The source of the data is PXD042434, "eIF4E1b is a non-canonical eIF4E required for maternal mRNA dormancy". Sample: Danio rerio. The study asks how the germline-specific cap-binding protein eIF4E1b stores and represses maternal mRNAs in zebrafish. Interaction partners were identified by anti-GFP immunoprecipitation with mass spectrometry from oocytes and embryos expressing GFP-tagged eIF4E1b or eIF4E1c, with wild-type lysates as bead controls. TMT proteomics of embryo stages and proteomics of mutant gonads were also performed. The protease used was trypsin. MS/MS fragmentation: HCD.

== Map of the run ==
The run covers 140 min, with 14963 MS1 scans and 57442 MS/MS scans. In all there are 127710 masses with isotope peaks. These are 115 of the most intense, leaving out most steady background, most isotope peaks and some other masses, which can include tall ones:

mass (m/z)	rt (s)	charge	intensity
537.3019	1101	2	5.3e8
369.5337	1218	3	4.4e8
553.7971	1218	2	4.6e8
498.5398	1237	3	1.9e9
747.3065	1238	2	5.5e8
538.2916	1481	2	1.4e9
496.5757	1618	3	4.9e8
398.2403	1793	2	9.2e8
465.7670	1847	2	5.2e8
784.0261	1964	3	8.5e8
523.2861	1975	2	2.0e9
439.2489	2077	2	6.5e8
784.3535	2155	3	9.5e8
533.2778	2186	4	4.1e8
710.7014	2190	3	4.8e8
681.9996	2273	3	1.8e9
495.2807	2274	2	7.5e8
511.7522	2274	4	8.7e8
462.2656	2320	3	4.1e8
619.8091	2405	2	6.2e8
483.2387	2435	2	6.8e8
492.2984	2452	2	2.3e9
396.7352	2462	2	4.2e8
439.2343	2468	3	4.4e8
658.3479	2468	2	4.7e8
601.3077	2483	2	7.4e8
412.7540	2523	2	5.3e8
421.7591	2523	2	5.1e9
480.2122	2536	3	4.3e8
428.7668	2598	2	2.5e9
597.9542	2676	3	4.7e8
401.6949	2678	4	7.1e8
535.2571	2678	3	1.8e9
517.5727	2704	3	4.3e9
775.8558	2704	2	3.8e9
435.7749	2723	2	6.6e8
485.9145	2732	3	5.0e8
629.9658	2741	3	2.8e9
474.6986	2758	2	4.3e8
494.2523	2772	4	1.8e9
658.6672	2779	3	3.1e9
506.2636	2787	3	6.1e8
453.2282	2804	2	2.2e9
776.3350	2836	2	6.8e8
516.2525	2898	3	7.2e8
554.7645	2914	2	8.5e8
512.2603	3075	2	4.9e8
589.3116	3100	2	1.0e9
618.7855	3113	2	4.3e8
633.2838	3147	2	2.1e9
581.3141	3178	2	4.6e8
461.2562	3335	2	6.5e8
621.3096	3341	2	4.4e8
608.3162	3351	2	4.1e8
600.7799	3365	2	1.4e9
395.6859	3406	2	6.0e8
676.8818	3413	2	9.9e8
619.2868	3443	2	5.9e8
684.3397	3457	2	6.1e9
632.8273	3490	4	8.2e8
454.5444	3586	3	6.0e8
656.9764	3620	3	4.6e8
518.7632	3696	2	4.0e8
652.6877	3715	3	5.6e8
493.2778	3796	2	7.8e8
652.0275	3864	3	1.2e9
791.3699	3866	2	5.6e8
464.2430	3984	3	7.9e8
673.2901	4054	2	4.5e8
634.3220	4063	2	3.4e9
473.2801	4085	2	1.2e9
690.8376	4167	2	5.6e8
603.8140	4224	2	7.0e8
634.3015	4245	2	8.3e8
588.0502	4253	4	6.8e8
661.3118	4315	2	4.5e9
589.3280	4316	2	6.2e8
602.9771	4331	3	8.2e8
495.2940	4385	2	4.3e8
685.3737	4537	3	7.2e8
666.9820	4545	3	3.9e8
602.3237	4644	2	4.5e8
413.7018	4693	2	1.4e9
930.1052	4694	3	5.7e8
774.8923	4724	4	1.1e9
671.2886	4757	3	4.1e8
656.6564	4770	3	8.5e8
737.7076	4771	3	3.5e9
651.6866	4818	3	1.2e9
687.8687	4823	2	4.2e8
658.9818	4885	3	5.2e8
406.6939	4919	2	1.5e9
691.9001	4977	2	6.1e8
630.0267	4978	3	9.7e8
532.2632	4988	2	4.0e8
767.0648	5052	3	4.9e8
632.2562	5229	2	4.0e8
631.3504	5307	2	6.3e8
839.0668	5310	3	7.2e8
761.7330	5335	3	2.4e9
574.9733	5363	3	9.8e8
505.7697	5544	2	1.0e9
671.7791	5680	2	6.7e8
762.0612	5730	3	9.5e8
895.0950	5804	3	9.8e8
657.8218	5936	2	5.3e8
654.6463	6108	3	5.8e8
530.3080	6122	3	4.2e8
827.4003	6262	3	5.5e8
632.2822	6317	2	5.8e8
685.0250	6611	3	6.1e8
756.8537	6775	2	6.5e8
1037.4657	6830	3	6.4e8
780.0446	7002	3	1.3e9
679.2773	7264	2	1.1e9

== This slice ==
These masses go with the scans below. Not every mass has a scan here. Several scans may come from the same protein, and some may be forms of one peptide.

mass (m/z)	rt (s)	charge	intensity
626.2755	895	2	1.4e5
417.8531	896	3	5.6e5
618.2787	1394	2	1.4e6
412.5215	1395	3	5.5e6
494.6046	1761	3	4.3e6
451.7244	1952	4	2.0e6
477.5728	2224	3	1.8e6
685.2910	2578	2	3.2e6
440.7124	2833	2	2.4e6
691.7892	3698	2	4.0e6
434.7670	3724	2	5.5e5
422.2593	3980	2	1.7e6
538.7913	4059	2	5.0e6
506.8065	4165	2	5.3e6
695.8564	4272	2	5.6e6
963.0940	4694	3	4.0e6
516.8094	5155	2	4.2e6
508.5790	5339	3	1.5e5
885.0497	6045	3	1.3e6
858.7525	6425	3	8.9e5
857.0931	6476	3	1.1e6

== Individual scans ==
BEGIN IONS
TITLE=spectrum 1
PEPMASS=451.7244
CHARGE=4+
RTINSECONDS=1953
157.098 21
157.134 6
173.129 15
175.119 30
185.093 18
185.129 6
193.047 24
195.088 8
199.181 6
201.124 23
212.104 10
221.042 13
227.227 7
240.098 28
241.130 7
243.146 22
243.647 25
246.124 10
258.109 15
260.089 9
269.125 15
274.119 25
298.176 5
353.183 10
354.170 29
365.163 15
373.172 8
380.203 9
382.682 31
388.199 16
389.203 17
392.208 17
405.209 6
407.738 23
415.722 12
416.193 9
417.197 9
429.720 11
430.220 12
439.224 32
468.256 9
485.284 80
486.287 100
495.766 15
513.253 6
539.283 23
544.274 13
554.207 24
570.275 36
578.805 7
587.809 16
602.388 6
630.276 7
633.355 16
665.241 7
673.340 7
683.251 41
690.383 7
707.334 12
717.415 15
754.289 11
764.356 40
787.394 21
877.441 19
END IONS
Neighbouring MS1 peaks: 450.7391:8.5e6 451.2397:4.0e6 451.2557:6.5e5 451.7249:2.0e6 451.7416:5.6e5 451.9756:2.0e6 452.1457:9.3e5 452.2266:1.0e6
Peaks accounted for:
* 175.119 = y1
* 240.098 = b2-H2O
* 258.109 = b2
* 260.089 = int(SGD)
* 298.176 = int(PSI)
* 353.183 = b3-H2O
* 354.170 = y6(2+)
* 373.172 = int(LSGD)
* 382.682 = y7(2+)
* 392.208 = y11(3+)
* 430.220 = y8-H2O(2+)
* 439.224 = y8(2+)
* 495.766 = y9(2+)
* 513.253 = y4
* 539.283 = y10(2+)
* 570.275 = y5
* 578.805 = y11-H2O(2+)
* 587.809 = y11(2+)
* 630.276 = b6
* 707.334 = y6
* 764.356 = y7
* 877.441 = y8
Candidates, best first:
* EQLSGDPSIIGHGNSHR - 0.99

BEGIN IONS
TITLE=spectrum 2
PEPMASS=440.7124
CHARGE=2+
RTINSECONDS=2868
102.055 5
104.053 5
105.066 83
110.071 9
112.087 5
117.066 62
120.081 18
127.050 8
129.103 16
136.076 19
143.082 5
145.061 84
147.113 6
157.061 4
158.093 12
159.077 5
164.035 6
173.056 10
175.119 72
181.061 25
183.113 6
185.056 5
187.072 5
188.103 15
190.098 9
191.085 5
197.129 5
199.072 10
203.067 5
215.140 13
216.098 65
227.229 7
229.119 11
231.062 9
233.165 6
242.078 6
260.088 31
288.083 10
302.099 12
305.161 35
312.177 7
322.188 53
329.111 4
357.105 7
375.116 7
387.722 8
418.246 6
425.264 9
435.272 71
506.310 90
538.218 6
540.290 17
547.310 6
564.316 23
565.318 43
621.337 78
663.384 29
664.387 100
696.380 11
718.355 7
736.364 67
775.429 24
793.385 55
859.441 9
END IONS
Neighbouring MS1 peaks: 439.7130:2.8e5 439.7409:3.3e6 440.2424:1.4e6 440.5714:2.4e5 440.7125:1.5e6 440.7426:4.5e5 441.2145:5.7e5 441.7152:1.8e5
Peaks accounted for:
* 112.087 = Imm-R-NH3
* 117.066 = a2
* 120.081 = Imm-F
* 127.050 = b2-H2O
* 145.061 = b2
* 158.093 = y1-NH3
* 159.077 = int(DA-CO)
* 173.056 = int(GD)
* 175.119 = y1
* 187.072 = int(DA)
* 203.067 = int(DD-CO)
* 231.062 = int(DD)
* 242.078 = b3-H2O
* 260.088 = b3
* 288.083 = int(GDD)
* 302.099 = int(DDA)
* 305.161 = y2-NH3
* 322.188 = y2
* 357.105 = b4-H2O
* 375.116 = b4
* 418.246 = y3-NH3
* 435.272 = y3
* 506.310 = y4
* 621.337 = y5
* 718.355 = y6-H2O
* 736.364 = y6
* 793.385 = y7
Candidates, best first:
* SGDDALFR - 0.99

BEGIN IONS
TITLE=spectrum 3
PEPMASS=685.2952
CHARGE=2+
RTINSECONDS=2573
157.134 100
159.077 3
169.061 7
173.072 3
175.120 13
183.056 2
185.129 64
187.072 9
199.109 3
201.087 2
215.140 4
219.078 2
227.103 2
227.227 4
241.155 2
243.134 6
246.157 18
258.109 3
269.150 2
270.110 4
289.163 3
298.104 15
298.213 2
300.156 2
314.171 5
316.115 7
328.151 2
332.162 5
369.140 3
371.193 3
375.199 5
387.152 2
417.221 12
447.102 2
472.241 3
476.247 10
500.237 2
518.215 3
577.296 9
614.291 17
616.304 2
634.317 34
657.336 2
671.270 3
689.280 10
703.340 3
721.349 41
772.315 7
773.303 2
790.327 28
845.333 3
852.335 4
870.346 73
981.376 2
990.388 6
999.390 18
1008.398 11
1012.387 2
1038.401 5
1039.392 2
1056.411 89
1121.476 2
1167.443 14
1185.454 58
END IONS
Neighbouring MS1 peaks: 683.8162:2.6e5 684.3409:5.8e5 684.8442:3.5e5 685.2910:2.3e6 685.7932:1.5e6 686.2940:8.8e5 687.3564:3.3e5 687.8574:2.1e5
Peaks accounted for:
* 157.134 = a2
* 159.077 = int(GT)
* 169.061 = int(EG-H2O)
* 175.120 = y1
* 185.129 = b2
* 187.072 = int(EG)
* 201.087 = int(EA)
* 215.140 = int(LE-CO)
* 243.134 = int(LE)
* 246.157 = y2
* 298.104 = int(EGE-H2O)
* 300.156 = int(LEG)
* 314.171 = b3
* 316.115 = int(EGE)
* 371.193 = b4
* 375.199 = y3
* 472.241 = a5
* 476.247 = y4
* 500.237 = b5
* 577.296 = y5
* 616.304 = y6-H2O
* 634.317 = y6
* 703.340 = y7-H2O
* 721.349 = y7
* 852.335 = y8-H2O
* 870.346 = y8
* 981.376 = y9-H2O
* 999.390 = y9
* 1038.401 = y10-H2O
* 1039.392 = y10-NH3
* 1056.411 = y10
* 1167.443 = y11-H2O
* 1185.454 = y11
Candidates, best first:
* ALEGEC[+45.9877]SGTTEAR - 0.90

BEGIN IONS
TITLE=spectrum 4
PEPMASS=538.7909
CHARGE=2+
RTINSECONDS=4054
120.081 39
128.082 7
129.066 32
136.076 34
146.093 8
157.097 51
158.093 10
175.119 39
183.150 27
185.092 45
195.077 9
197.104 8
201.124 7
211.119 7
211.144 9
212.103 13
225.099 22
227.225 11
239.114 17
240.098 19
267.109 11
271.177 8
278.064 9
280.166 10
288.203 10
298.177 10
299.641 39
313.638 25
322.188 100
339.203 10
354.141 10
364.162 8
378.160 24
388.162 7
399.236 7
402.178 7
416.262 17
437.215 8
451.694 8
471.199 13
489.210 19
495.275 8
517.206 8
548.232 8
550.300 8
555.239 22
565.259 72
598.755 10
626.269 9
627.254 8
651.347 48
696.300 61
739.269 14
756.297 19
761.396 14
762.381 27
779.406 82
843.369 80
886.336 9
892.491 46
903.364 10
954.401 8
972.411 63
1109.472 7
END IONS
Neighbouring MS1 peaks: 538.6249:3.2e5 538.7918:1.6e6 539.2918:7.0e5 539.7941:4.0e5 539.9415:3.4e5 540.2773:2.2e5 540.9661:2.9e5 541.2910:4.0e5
Peaks accounted for:
* 120.081 = Imm-F
* 157.097 = a2
* 158.093 = y1-NH3
* 175.119 = y1
* 185.092 = b2
* 280.166 = b3-H2O
* 298.177 = b3
* 322.188 = y2
* 339.203 = int(PIQ)
* 437.215 = y3
* 495.275 = y8(2+)
* 550.300 = y4
* 651.347 = y5
* 761.396 = y6-H2O
* 762.381 = y6-NH3
* 779.406 = y6
* 892.491 = y7
Candidates, best first:
* SPIQTLDFR - 0.99

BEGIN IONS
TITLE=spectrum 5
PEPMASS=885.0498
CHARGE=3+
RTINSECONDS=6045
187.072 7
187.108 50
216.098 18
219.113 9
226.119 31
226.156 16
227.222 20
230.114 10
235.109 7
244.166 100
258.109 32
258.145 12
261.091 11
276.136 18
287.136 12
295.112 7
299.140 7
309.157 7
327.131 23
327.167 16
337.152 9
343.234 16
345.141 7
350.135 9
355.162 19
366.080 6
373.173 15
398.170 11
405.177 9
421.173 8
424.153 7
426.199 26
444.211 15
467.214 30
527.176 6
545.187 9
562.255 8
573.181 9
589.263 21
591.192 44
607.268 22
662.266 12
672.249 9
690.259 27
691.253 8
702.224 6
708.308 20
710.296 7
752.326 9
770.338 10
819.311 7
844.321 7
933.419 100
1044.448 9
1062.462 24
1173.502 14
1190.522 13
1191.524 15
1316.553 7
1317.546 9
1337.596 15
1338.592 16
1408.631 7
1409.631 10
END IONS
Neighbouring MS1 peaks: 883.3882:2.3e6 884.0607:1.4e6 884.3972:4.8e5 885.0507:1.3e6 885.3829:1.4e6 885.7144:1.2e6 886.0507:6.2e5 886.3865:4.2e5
Peaks accounted for:
* 187.072 = int(AD)
* 187.108 = b2
* 216.098 = int(SQ)
* 219.113 = int(AF)
* 226.119 = int(PQ)
* 226.156 = y2-H2O
* 230.114 = int(QT)
* 235.109 = int(AY)
* 244.166 = y2
* 258.109 = int(QE)
* 258.145 = b3
* 261.091 = int(ME)
* 276.136 = int(FQ)
* 287.136 = int(SQA)
* 295.112 = int(YM)
* 309.157 = int(PQT-H2O)
* 327.131 = int(ESQ-H2O)
* 327.167 = int(PQT)
* 343.234 = y3
* 345.141 = int(ESQ)
* 350.135 = int(DAY)
* 355.162 = b4-H2O
* 366.080 = int(TC[+45.9877]D)
* 373.173 = b4
* 398.170 = int(AYY)
* 405.177 = int(FQE)
* 421.173 = int(ADAY)
* 424.153 = int(YME)
* 426.199 = b5-H2O
* 444.211 = b5
* 467.214 = y8(2+)
* 589.263 = b6-H2O
* 591.192 = int(PQTC[+45.9877]D)
* 607.268 = b6
* 690.259 = int(PQTC[+45.9877]DV)
* 708.308 = y6
* 752.326 = b7-H2O
* 770.338 = b7
* 933.419 = y8
* 1044.448 = y9-H2O
* 1062.462 = y9
* 1173.502 = y10-NH3
* 1190.522 = y10
* 1191.524 = y10 13C
* 1316.553 = b12
* 1317.546 = b12 13C
* 1337.596 = y11
* 1338.592 = y11 13C
* 1408.631 = y12
* 1409.631 = y12 13C
Candidates, best first:
* SVADAYYMESQAFQEPQTC[+45.9877]DVPK - 0.90

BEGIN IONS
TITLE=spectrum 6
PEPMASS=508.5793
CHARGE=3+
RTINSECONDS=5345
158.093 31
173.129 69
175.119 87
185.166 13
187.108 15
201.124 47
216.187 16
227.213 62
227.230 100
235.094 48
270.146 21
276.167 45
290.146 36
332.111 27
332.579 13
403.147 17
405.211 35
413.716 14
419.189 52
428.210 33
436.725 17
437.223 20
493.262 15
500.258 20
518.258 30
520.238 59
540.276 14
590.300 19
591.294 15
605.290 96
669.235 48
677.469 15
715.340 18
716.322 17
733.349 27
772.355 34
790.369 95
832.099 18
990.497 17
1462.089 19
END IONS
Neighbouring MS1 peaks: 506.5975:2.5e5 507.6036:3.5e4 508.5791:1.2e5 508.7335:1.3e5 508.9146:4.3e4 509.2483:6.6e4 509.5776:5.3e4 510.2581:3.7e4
Peaks accounted for:
* 158.093 = y1-NH3
* 173.129 = int(SL-CO)
* 175.119 = y1
* 187.108 = int(SV)
* 201.124 = int(SL)
* 235.094 = a2
* 290.146 = y2
* 332.111 = b3-H2O
* 419.189 = y3
* 518.258 = y4
* 605.290 = y5
* 715.340 = y6-H2O
* 716.322 = y6-NH3
* 733.349 = y6
* 772.355 = y7-H2O
* 790.369 = y7
Candidates, best first:
* IC[+45.9877]SLASIGQSVEDR - 0.90

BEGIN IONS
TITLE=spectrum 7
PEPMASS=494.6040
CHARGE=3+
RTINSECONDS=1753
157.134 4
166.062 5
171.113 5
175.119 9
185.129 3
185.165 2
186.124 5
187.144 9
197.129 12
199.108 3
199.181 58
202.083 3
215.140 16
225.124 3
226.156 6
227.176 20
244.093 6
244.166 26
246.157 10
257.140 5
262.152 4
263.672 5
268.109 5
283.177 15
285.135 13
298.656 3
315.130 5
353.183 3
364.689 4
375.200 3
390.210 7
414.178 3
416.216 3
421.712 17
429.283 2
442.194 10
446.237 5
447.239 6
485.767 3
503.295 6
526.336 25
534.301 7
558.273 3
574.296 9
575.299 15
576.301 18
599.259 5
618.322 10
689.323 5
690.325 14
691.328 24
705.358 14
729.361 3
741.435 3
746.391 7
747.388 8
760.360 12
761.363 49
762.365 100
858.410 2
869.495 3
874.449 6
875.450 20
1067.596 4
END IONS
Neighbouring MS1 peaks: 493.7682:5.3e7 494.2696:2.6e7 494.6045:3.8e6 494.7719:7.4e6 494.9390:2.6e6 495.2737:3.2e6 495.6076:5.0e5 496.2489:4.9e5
Peaks accounted for:
* 187.144 = a2
* 197.129 = b2-H2O
* 215.140 = b2
* 226.156 = y2-H2O
* 244.166 = y2
* 263.672 = y5(2+)
* 416.216 = b4
* 429.283 = y4
* 526.336 = y5
Candidates, best first:
* ITSNPTQDVPGKPK - 0.90
Looks chimeric with: LLADQAEAR, charge 2, m/z 493.77; its peaks: y1 175.119, b2 227.176, y2 246.157, y3 375.200, y4 446.237, y5 574.296, y6 689.323, y7 760.360

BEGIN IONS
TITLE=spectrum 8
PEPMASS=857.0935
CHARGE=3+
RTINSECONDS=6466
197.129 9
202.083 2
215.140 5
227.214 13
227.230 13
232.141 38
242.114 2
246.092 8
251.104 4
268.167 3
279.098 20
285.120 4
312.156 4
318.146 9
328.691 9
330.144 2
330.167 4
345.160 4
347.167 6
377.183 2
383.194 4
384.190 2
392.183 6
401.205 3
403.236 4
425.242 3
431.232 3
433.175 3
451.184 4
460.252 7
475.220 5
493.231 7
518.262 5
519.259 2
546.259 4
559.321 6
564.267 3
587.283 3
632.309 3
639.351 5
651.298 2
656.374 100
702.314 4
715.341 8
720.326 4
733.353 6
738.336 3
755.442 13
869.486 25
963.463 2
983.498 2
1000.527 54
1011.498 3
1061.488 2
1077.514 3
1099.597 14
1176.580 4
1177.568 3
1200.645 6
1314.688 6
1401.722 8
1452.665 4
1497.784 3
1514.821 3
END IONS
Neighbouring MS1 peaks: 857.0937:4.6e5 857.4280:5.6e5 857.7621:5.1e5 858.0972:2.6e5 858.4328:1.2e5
Peaks accounted for:
* 197.129 = int(VP)
* 202.083 = int(SN)
* 215.140 = int(IT)
* 232.141 = y2
* 242.114 = int(SPG)
* 246.092 = int(MN)
* 251.104 = a2
* 279.098 = b2
* 312.156 = int(DIT-H2O)
* 318.146 = int(PGY)
* 328.691 = y6(2+)
* 330.144 = y3-NH3
* 330.167 = int(DIT)
* 345.160 = int(VMN)
* 347.167 = y3
* 392.183 = b3
* 401.205 = int(DITA)
* 425.242 = int(PVID)
* 431.232 = int(PGYL)
* 460.252 = y4
* 475.220 = b4-H2O
* 493.231 = b4
* 518.262 = int(PGYLS)
* 546.259 = b5-H2O
* 559.321 = y5
* 564.267 = b5
* 632.309 = int(PGYLSN)
* 639.351 = y6-NH3
* 651.298 = b6
* 656.374 = y6
* 720.326 = b7-H2O
* 738.336 = b7
* 755.442 = y7
* 869.486 = y8
* 983.498 = y9-NH3
* 1000.527 = y9
* 1099.597 = y10
* 1200.645 = y11
* 1314.688 = y12
* 1401.722 = y13
* 1452.665 = b14-H2O
* 1497.784 = y14-NH3
Candidates, best first:
* YDITASSPGYLSNTVMNVPVIDGR - 0.99

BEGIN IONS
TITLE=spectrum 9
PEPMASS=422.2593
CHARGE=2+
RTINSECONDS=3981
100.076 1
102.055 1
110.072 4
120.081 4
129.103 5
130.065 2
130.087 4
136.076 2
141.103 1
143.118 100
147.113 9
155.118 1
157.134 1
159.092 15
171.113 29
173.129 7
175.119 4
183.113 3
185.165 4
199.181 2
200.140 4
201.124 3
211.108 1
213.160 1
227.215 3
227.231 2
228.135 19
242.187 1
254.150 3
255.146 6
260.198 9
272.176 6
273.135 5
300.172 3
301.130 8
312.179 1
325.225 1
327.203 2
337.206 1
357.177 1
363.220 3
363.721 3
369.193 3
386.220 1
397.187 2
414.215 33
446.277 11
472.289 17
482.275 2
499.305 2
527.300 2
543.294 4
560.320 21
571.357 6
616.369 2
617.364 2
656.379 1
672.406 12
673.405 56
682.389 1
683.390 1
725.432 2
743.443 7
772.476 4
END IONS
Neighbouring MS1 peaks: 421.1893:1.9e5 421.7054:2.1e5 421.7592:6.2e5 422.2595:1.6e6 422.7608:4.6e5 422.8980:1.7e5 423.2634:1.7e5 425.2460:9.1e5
Peaks accounted for:
* 129.103 = y1-H2O
* 130.087 = y1-NH3
* 143.118 = a2
* 147.113 = y1
* 159.092 = Imm-W
* 171.113 = b2
* 185.165 = int(VI-CO)
* 200.140 = int(IN-CO)
* 213.160 = int(VI)
* 228.135 = int(IN)
* 242.187 = y2-H2O
* 260.198 = y2
* 272.176 = int(WI-CO)
* 273.135 = int(NW-CO)
* 300.172 = int(WI)
* 301.130 = int(NW)
* 327.203 = int(VIN)
* 337.206 = y5(2+)
* 414.215 = int(INW)
* 446.277 = y3
* 527.300 = int(INWI)
* 543.294 = y4-NH3
* 560.320 = y4
* 656.379 = y5-NH3
* 673.405 = y5
* 772.476 = y6
Candidates, best first:
* AVINWIK - 0.99

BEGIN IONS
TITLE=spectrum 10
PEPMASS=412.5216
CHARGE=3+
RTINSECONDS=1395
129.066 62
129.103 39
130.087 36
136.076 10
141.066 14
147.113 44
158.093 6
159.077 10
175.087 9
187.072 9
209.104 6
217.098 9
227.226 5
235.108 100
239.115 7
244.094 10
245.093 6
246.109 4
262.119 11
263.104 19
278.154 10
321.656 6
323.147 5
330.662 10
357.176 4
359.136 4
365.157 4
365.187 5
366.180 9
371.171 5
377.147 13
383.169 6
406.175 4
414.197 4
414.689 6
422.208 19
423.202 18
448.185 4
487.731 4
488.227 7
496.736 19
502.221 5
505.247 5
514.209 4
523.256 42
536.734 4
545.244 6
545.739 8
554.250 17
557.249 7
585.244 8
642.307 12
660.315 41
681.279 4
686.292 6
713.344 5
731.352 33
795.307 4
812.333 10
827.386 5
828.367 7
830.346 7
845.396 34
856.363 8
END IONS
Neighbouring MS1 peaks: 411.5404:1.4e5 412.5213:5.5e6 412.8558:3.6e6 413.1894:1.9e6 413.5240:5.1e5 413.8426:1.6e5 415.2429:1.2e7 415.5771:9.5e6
Peaks accounted for:
* 129.066 = b2
* 129.103 = y1-H2O
* 130.087 = y1-NH3
* 141.066 = int(TG-H2O)
* 147.113 = y1
* 159.077 = int(TG)
* 187.072 = int(AD)
* 209.104 = int(AH)
* 235.108 = int(DF-CO)
* 239.115 = int(HT)
* 244.094 = b3
* 246.109 = int(TGS)
* 262.119 = int(FN)
* 263.104 = int(DF)
* 278.154 = y2
* 321.656 = y6-H2O(2+)
* 323.147 = int(NAH)
* 330.662 = y6(2+)
* 357.176 = y7-H2O(2+)
* 365.187 = y3
* 366.180 = y7(2+)
* 377.147 = int(DFN)
* 383.169 = int(HTGS)
* 414.197 = y8-H2O(2+)
* 414.689 = y8-NH3(2+)
* 422.208 = y4
* 423.202 = y8(2+)
* 448.185 = int(ADFN)
* 487.731 = y9-H2O(2+)
* 488.227 = y9-NH3(2+)
* 496.736 = y9(2+)
* 505.247 = y5-H2O
* 523.256 = y5
* 545.244 = y10-H2O(2+)
* 545.739 = y10-NH3(2+)
* 554.250 = y10(2+)
* 642.307 = y6-H2O
* 660.315 = y6
* 713.344 = y7-H2O
* 731.352 = y7
* 827.386 = y8-H2O
* 828.367 = y8-NH3
* 845.396 = y8
Candidates, best first:
* GADFNAHTGSMK - 0.99

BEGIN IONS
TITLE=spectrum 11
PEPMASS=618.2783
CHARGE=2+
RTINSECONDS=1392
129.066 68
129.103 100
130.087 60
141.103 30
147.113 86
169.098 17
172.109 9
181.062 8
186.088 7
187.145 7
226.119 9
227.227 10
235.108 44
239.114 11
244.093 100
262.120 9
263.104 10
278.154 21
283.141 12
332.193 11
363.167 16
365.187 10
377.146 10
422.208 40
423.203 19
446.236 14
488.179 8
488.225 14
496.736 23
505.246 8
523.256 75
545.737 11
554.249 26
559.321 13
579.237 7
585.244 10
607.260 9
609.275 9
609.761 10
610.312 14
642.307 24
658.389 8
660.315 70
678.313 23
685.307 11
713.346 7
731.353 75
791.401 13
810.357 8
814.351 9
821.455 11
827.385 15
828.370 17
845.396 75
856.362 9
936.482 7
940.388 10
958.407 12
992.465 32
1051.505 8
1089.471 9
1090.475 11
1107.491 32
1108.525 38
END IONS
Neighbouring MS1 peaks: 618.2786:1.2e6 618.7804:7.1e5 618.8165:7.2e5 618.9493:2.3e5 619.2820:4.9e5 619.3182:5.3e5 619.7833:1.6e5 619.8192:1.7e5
The same neutral mass as scan 10, at another charge and at about the same time. Recurring here: that scan's y4, y5, y6, y7, y8, y8(2+), y9(2+) and y10(2+).
Peaks accounted for:
* 129.066 = b2
* 129.103 = y1-H2O
* 130.087 = y1-NH3
* 147.113 = y1
* 186.088 = int(NA)
* 235.108 = int(DF-CO)
* 239.114 = int(HT)
* 244.093 = b3
* 262.120 = int(FN)
* 263.104 = int(DF)
* 278.154 = y2
* 365.187 = y3
* 377.146 = int(DFN)
* 422.208 = y4
* 423.203 = y8(2+)
* 488.179 = b5-NH3
* 488.225 = y9-NH3(2+)
* 496.736 = y9(2+)
* 505.246 = y5-H2O
* 523.256 = y5
* 545.737 = y10-NH3(2+)
* 554.249 = y10(2+)
* 609.275 = p-H2O(2+)
* 609.761 = p-NH3(2+)
* 642.307 = y6-H2O
* 660.315 = y6
* 713.346 = y7-H2O
* 731.353 = y7
* 814.351 = b8
* 827.385 = y8-H2O
* 828.370 = y8-NH3
* 845.396 = y8
* 940.388 = b10-H2O
* 958.407 = b10
* 992.465 = y9
* 1089.471 = y10-H2O
* 1090.475 = y10-NH3
* 1107.491 = y10
Candidates, best first:
* GADFNAHTGSMK - 0.99
Looks chimeric with: KGDDYVINGQK, charge 2, m/z 618.82; its peaks: y3 332.193, y4 446.236, y5 559.321, y6 658.389, b6 678.313, b7 791.401, y7 821.455, y8 936.482, y9 1051.505, y10 1108.525

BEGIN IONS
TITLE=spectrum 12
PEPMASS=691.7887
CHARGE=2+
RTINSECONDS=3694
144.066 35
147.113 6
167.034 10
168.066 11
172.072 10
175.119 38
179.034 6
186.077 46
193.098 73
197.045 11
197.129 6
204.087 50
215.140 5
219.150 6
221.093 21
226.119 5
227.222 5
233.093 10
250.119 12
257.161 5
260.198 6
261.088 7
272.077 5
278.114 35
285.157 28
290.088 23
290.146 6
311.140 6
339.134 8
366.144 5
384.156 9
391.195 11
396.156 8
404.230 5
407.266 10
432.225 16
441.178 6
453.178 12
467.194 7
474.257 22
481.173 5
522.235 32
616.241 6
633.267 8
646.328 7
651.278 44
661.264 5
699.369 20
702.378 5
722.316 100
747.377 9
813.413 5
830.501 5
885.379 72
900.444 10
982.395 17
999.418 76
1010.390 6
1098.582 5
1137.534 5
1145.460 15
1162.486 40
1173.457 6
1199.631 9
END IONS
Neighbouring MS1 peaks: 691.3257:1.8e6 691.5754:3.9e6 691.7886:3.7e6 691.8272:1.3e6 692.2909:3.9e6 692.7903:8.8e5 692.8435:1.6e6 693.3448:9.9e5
Peaks accounted for:
* 175.119 = y1
* 193.098 = a2
* 221.093 = b2
* 250.119 = int(YN-CO)
* 278.114 = int(YN)
* 290.146 = y2
* 366.144 = b3-H2O
* 384.156 = b3
* 391.195 = y3
* 441.178 = int(YYN)
* 481.173 = b4-NH3
* 522.235 = y4
* 633.267 = y5-H2O
* 651.278 = y5
* 661.264 = b5
* 722.316 = y6
* 885.379 = y7
* 982.395 = y8-NH3
* 999.418 = y8
* 1145.460 = y9-NH3
* 1162.486 = y9
Candidates, best first:
* GYYNYAEMTDR - 0.99

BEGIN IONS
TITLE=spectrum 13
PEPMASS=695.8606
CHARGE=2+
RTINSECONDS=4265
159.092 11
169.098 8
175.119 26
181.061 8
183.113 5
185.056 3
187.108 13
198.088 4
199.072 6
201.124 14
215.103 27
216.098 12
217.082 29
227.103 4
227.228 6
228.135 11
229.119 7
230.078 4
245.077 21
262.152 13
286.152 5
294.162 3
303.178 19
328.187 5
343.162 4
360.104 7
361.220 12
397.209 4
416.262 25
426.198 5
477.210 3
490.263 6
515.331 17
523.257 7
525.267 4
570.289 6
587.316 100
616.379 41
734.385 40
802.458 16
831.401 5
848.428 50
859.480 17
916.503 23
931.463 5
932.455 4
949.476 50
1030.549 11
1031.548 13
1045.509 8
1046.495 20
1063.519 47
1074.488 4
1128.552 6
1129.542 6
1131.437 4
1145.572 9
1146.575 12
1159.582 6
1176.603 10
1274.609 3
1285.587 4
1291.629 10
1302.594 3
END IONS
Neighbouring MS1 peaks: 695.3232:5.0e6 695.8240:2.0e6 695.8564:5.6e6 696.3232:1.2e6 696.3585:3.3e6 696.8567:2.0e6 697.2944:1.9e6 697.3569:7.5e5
Peaks accounted for:
* 175.119 = y1
* 187.108 = a2
* 198.088 = int(NT-H2O)
* 201.124 = int(DL-CO)
* 215.103 = b2
* 216.098 = int(NT)
* 227.103 = int(PE)
* 228.135 = int(LN)
* 229.119 = int(DL)
* 262.152 = y2
* 328.187 = b3
* 343.162 = int(DLN)
* 361.220 = y3
* 477.210 = int(NTNF)
* 490.263 = y4
* 523.257 = y9-H2O(2+)
* 525.267 = b5-H2O
* 570.289 = y5-NH3
* 587.316 = y5
* 734.385 = y6
* 831.401 = y7-NH3
* 848.428 = y7
* 931.463 = y8-H2O
* 932.455 = y8-NH3
* 949.476 = y8
* 1045.509 = y9-H2O
* 1046.495 = y9-NH3
* 1063.519 = y9
* 1159.582 = y10-NH3
* 1176.603 = y10
* 1274.609 = y11-NH3
* 1291.629 = y11
Candidates, best first:
* VDLNTNFPEVSR - 0.90

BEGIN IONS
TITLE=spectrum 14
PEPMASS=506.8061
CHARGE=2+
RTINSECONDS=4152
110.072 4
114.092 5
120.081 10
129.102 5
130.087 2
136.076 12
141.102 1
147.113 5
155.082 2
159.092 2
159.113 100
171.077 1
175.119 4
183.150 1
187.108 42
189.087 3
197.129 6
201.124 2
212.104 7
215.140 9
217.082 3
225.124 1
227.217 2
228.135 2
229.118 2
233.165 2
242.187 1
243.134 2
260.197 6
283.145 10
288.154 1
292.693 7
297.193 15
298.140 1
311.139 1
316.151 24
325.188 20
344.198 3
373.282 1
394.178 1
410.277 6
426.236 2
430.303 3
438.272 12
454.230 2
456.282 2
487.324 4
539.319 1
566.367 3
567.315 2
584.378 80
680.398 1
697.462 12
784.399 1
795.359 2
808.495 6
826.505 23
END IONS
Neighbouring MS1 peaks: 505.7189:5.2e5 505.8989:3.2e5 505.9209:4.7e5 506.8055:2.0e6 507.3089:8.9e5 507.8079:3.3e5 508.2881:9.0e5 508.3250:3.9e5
Peaks accounted for:
* 129.102 = y1-H2O
* 130.087 = y1-NH3
* 147.113 = y1
* 155.082 = int(PG)
* 159.113 = a2
* 187.108 = b2
* 201.124 = int(VE-CO)
* 212.104 = int(PGG)
* 215.140 = int(EI-CO)
* 225.124 = int(EI-H2O)
* 228.135 = int(GGI)
* 229.118 = int(VE)
* 242.187 = y2-H2O
* 243.134 = int(EI)
* 260.197 = y2
* 288.154 = a3
* 292.693 = y6(2+)
* 298.140 = b3-H2O
* 316.151 = b3
* 325.188 = int(IPGG)
* 373.282 = y3
* 430.303 = y4
* 438.272 = int(PGGIL)
* 487.324 = y5
* 584.378 = y6
* 697.462 = y7
* 808.495 = y8-H2O
* 826.505 = y8
Candidates, best first:
* SVEIPGGILK - 0.99

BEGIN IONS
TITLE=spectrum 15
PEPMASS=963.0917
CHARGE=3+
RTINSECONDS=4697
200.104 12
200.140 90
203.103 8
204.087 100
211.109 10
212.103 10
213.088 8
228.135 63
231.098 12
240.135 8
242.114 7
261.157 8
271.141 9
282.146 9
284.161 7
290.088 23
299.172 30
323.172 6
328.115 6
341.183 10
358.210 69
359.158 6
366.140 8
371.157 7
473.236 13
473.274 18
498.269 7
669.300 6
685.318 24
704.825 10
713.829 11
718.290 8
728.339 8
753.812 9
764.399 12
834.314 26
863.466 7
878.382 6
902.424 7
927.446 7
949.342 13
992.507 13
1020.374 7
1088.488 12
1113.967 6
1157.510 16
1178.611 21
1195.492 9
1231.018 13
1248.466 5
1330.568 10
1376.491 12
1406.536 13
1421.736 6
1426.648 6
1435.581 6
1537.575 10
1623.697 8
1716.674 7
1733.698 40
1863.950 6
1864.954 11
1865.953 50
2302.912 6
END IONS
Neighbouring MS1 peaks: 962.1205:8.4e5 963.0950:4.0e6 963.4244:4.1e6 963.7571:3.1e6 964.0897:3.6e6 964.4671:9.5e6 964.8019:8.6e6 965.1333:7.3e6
Peaks accounted for:
* 200.104 = int(AQ)
* 200.140 = a2
* 211.109 = b2-NH3
* 212.103 = int(PN)
* 213.088 = int(PD)
* 228.135 = b2
* 261.157 = y2
* 271.141 = int(AQA)
* 282.146 = b3-NH3
* 299.172 = b3
* 328.115 = int(PDD)
* 341.183 = y3-NH3
* 358.210 = y3
* 473.236 = y4
* 498.269 = b5
* 685.318 = y6
* 834.314 = y7
* 949.342 = y8
* 1020.374 = y9
* 1113.967 = y20(2+)
* 1195.492 = y21(2+)
* 1231.018 = y22(2+)
* 1248.466 = y11
* 1330.568 = y24(2+)
* 1406.536 = y13
* 1537.575 = y14
* 1716.674 = y16-NH3
* 1733.698 = y16
Candidates, best first:
* NLAQAYIENHPVMGTNNADC[+45.9877]PDDPNK - 0.90

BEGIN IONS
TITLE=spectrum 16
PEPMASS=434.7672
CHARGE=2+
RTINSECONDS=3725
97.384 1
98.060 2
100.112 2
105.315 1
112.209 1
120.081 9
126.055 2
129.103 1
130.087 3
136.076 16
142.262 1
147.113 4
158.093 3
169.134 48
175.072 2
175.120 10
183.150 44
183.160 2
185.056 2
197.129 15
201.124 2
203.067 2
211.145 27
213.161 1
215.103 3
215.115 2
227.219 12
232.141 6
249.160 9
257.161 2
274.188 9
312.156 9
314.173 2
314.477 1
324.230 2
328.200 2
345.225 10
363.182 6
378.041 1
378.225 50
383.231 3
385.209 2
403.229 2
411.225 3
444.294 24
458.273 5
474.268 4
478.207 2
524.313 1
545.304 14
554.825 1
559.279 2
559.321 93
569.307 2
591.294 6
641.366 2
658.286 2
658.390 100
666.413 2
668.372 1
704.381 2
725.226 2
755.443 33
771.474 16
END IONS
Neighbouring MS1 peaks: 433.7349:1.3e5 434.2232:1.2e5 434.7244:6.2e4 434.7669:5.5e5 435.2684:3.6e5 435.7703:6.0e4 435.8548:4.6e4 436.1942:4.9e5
Peaks accounted for:
* 158.093 = y1-NH3
* 169.134 = int(PV-CO)
* 175.120 = y1
* 183.150 = a2
* 197.129 = int(PV)
* 211.145 = b2
* 213.161 = int(VL)
* 215.103 = int(VD)
* 215.115 = y2-NH3
* 232.141 = y2
* 312.156 = int(PVD)
* 314.173 = int(VDV)
* 328.200 = y3-NH3
* 345.225 = y3
* 378.225 = y7(2+)
* 385.209 = int(DVLG)
* 411.225 = int(PVDV)
* 444.294 = y4
* 524.313 = b5
* 559.321 = y5
* 641.366 = y6-NH3
* 658.390 = y6
* 755.443 = y7
Candidates, best first:
* LPVDVLGR - 0.99

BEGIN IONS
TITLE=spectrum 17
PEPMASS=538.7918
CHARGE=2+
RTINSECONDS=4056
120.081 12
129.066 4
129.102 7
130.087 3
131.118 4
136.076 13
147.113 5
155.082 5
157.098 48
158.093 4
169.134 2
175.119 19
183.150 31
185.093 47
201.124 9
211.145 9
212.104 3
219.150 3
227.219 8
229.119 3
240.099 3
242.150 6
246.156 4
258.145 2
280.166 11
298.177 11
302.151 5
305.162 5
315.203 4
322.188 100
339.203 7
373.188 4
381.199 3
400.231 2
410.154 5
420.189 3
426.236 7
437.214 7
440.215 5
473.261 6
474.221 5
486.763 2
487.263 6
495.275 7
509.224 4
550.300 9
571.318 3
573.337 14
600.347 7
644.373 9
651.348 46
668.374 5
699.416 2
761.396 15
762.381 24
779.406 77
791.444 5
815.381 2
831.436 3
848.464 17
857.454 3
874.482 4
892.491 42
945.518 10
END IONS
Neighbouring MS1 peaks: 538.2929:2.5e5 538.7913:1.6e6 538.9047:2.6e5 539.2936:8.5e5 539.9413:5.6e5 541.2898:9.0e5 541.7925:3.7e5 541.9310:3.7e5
The same precursor as scan 4 and at about the same time. The peaks in common include that scan's y1, y2, y3, y4, y5, y6, y7 and y8(2+).
Peaks accounted for:
* 120.081 = Imm-F
* 157.098 = a2
* 158.093 = y1-NH3
* 175.119 = y1
* 183.150 = int(PI-CO)
* 185.093 = b2
* 201.124 = int(LD-CO)
* 211.145 = int(PI)
* 229.119 = int(LD)
* 242.150 = int(IQ)
* 280.166 = b3-H2O
* 298.177 = b3
* 305.162 = y2-NH3
* 322.188 = y2
* 339.203 = int(PIQ)
* 381.199 = y6-H2O(2+)
* 420.189 = y3-NH3
* 426.236 = b4
* 437.214 = y3
* 486.763 = y8-NH3(2+)
* 495.275 = y8(2+)
* 550.300 = y4
* 651.348 = y5
* 761.396 = y6-H2O
* 762.381 = y6-NH3
* 779.406 = y6
* 874.482 = y7-H2O
* 892.491 = y7
Candidates, best first:
* SPIQTLDFR - 0.99

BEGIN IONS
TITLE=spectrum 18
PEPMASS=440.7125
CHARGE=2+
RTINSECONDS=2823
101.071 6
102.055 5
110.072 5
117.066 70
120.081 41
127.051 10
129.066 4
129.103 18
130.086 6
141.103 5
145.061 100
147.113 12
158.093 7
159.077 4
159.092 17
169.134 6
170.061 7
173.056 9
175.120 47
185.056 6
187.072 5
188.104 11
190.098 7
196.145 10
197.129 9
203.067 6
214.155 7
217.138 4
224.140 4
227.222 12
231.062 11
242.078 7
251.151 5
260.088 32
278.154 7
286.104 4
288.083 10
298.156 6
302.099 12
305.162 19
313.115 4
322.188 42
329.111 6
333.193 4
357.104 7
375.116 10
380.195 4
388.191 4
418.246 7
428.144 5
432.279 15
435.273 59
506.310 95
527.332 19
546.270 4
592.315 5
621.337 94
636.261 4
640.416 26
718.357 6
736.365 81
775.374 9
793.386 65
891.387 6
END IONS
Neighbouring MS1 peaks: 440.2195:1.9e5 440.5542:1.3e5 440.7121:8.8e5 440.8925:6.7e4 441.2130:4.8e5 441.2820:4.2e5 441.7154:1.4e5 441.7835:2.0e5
Same precursor as scan 2. The peaks in common include that scan's b4, y1, y2, y3, y4, y5, y6 and y7.
Peaks accounted for:
* 117.066 = a2
* 120.081 = Imm-F
* 127.051 = b2-H2O
* 145.061 = b2
* 158.093 = y1-NH3
* 159.077 = int(DA-CO)
* 173.056 = int(GD)
* 175.120 = y1
* 187.072 = int(DA)
* 203.067 = int(DD-CO)
* 231.062 = int(DD)
* 242.078 = b3-H2O
* 260.088 = b3
* 288.083 = int(GDD)
* 302.099 = int(DDA)
* 305.162 = y2-NH3
* 322.188 = y2
* 357.104 = b4-H2O
* 375.116 = b4
* 388.191 = y7-H2O(2+)
* 418.246 = y3-NH3
* 428.144 = b5-H2O
* 435.273 = y3
* 506.310 = y4
* 621.337 = y5
* 718.357 = y6-H2O
* 736.365 = y6
* 775.374 = y7-H2O
* 793.386 = y7
Candidates, best first:
* SGDDALFR - 0.99

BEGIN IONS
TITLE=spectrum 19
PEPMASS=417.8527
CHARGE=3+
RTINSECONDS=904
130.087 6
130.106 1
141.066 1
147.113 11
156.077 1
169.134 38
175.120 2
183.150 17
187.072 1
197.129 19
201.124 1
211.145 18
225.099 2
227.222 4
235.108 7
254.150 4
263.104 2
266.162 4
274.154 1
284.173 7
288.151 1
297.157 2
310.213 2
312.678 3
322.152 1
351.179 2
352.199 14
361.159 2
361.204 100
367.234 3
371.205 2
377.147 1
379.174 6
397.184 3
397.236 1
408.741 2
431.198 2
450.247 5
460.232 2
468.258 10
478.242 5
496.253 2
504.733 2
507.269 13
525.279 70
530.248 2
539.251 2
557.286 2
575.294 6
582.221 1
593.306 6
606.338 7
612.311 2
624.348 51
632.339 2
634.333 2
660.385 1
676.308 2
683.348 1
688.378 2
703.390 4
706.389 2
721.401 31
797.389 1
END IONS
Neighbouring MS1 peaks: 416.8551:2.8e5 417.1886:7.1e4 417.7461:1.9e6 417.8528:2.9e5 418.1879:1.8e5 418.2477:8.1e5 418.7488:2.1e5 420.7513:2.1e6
Relative to scan 10, this peptide measures about 15.99 Da heavier. Shared peaks include that scan's y1. Shifted by that mass, divided by the ion's charge: scan 10's y5 to 539.251, y6 to 676.308, y8(2+) to 431.198, y9(2+) to 504.733.
Peaks accounted for:
* 130.087 = y1-NH3
* 147.113 = y1
* 431.198 = y8(2+)
* 504.733 = y9(2+)
* 539.251 = y5
* 612.311 = y6-CH4SO
* 676.308 = y6
* 683.348 = y7-CH4SO
* 797.389 = y8-CH4SO
Candidates, best first:
* GADFNAHTGSM(ox)K - 0.90
Looks chimeric with: LPVGPSHK, charge 2, m/z 417.75; its peaks: b2 211.145, y2 284.173, b3 310.213, b4 367.234, y3 371.205, y4 468.258, y5 525.279, y6 624.348, b7 688.378, y7 721.401

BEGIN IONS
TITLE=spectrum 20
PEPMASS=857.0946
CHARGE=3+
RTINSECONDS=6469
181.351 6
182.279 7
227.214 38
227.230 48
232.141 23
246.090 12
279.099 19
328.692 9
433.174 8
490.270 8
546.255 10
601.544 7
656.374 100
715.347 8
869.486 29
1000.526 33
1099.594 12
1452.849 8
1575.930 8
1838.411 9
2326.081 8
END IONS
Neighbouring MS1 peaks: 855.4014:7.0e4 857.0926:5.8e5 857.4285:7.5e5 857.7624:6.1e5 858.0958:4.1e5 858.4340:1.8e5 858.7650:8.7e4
Same precursor as scan 8 and at about the same time. Shared peaks include that scan's b2, y2, y6, y6(2+), y8, y9 and y10.
Peaks accounted for:
* 232.141 = y2
* 246.090 = int(MN)
* 279.099 = b2
* 328.692 = y6(2+)
* 546.255 = b5-H2O
* 656.374 = y6
* 869.486 = y8
* 1000.526 = y9
* 1099.594 = y10
Candidates, best first:
* YDITASSPGYLSNTVMNVPVIDGR - 0.90

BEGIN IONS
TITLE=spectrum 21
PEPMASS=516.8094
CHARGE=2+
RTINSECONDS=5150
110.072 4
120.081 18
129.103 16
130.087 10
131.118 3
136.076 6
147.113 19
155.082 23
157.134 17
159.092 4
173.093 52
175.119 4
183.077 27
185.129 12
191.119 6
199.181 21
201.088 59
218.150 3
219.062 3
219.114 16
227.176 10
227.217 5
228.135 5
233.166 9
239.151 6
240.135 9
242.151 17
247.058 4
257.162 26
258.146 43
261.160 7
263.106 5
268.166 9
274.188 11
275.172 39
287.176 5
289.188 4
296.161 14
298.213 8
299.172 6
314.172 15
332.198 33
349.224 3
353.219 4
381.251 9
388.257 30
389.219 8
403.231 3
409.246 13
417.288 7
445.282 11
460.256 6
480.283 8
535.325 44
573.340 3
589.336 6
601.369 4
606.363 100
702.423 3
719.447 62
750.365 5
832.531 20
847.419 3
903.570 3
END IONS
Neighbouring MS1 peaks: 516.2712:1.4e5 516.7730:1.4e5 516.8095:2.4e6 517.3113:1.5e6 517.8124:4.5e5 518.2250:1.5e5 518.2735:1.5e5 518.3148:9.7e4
Peaks accounted for:
* 120.081 = Imm-F
* 129.103 = y1-H2O
* 130.087 = y1-NH3
* 147.113 = y1
* 157.134 = int(AL-CO)
* 173.093 = a2
* 183.077 = b2-H2O
* 185.129 = int(AL)
* 191.119 = int(AF-CO)
* 199.181 = int(LL-CO)
* 201.088 = b2
* 219.114 = int(AF)
* 227.176 = int(LL)
* 233.166 = int(FI-CO)
* 242.151 = int(IQ)
* 257.162 = y2-H2O
* 258.146 = y2-NH3
* 261.160 = int(FI)
* 268.166 = y4(2+)
* 275.172 = y2
* 296.161 = b3-H2O
* 298.213 = int(ALL)
* 314.172 = b3
* 332.198 = int(LAF)
* 388.257 = y3
* 389.219 = int(FIQ)
* 409.246 = b4-H2O
* 445.282 = int(LLAF)
* 460.256 = int(AFIQ)
* 480.283 = b5-H2O
* 535.325 = y4
* 589.336 = y5-NH3
* 606.363 = y5
* 702.423 = y6-NH3
* 719.447 = y6
* 832.531 = y7
* 903.570 = y8
Candidates, best first:
* EALLAFIQK - 0.99

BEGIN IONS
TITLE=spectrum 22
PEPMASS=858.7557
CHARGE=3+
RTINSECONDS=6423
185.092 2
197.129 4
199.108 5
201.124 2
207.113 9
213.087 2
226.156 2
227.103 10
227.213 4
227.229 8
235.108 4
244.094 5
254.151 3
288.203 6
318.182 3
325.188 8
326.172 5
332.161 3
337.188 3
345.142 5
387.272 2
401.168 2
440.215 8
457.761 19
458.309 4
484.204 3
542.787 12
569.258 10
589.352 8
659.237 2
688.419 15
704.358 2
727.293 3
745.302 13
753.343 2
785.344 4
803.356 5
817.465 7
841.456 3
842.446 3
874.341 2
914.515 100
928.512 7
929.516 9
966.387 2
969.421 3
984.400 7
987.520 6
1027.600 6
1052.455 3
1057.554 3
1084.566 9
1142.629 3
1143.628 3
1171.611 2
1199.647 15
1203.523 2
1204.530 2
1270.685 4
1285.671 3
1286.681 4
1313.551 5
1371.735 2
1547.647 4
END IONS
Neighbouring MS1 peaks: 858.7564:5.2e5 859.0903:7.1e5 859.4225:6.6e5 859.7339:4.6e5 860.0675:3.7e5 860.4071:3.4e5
Peaks accounted for:
* 185.092 = int(PS)
* 197.129 = int(PV)
* 199.108 = int(EP-CO)
* 207.113 = a2
* 227.103 = int(EP)
* 235.108 = b2
* 244.094 = int(QD)
* 288.203 = y2
* 325.188 = int(PVQ)
* 326.172 = int(DIP)
* 332.161 = b3
* 345.142 = int(TAGD)
* 387.272 = y3
* 401.168 = int(EPSS)
* 440.215 = int(PVQD)
* 457.761 = y8(2+)
* 458.309 = y4
* 569.258 = int(PVQDE)
* 589.352 = y5
* 688.419 = y6
* 785.344 = b7-H2O
* 803.356 = b7
* 817.465 = y7
* 914.515 = y8
* 1027.600 = y9
* 1142.629 = y10
* 1143.628 = y10 13C
* 1199.647 = y11
* 1203.523 = b11
* 1204.530 = b11 13C
* 1270.685 = y12
* 1371.735 = y13
* 1547.647 = b15
Candidates, best first:
* SFPVQDEPSSETAGDIPEVMAVIR - 0.99

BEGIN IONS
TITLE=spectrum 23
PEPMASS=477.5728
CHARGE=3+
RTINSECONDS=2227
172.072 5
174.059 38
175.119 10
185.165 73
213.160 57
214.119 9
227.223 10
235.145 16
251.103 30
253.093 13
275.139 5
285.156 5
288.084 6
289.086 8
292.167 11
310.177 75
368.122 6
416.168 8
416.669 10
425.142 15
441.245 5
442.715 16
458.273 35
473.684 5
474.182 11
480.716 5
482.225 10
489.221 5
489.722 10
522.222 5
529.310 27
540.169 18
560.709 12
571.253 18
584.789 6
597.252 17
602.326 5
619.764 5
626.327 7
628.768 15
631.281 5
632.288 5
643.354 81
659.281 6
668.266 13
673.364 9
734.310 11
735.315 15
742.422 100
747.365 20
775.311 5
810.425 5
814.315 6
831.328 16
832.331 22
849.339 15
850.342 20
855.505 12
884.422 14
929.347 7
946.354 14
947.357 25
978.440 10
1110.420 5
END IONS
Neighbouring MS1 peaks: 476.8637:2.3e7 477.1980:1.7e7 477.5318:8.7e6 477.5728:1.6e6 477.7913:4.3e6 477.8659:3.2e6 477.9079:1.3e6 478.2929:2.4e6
Peaks accounted for:
* 175.119 = y1
* 235.145 = a2
* 292.167 = a3
* 442.715 = y8(2+)
* 584.789 = y11(2+)
* 747.365 = y7
* 884.422 = y8
Candidates, best first:
* YVGNIHGDEALSR - 0.90
Looks chimeric with: VLVNAPVSR, charge 2, m/z 477.79; its peaks: b2 213.160, y4 458.273, y5 529.310, y6 643.354, y7 742.422, y8 855.505

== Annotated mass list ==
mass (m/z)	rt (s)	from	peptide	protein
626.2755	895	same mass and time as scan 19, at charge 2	GADFNAHTGSM(ox)K	cpdb
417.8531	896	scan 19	GADFNAHTGSM(ox)K	cpdb
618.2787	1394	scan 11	GADFNAHTGSMK	cpdb
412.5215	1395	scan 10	GADFNAHTGSMK	cpdb
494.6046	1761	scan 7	ITSNPTQDVPGKPK	cpdb
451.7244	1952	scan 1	EQLSGDPSIIGHGNSHR	cpdb
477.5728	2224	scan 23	YVGNIHGDEALSR	cpdb
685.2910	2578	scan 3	ALEGEC[+45.9877]SGTTEAR	cpdb
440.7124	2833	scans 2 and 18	SGDDALFR	cpdb
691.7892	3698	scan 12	GYYNYAEMTDR	cpdb
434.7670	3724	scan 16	LPVDVLGR	eps15
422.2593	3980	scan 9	AVINWIK	cpdb
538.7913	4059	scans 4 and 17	SPIQTLDFR	cpdb
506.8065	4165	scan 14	SVEIPGGILK	cpdb
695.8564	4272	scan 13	VDLNTNFPEVSR	cpdb
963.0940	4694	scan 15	NLAQAYIENHPVMGTNNADC[+45.9877]PDDPNK	cpdb
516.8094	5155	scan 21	EALLAFIQK	cpdb
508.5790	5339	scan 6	IC[+45.9877]SLASIGQSVEDR	cpdb
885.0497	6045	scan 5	SVADAYYMESQAFQEPQTC[+45.9877]DVPK	cpdb
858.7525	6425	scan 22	SFPVQDEPSSETAGDIPEVMAVIR	cpdb
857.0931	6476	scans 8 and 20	YDITASSPGYLSNTVMNVPVIDGR	cpdb

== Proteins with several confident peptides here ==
- Scans 1, 2, 3, 4, 5, 6, 7, 8, 9, 10, 11, 12, 13, 14, 15, 17, 18, 19, 20, 21, 22 and 23: 17 peptides of Carboxypeptidase D, b (cpdb, E7FFQ7). These scans cover residues 34-44, 55-68, 75-88, 91-103, 146-158, 169-192, 225-258, 302-310, 358-381, 422-430, 548-576, 587-593, 626-648 and 1048-1069 of its 1275 residues.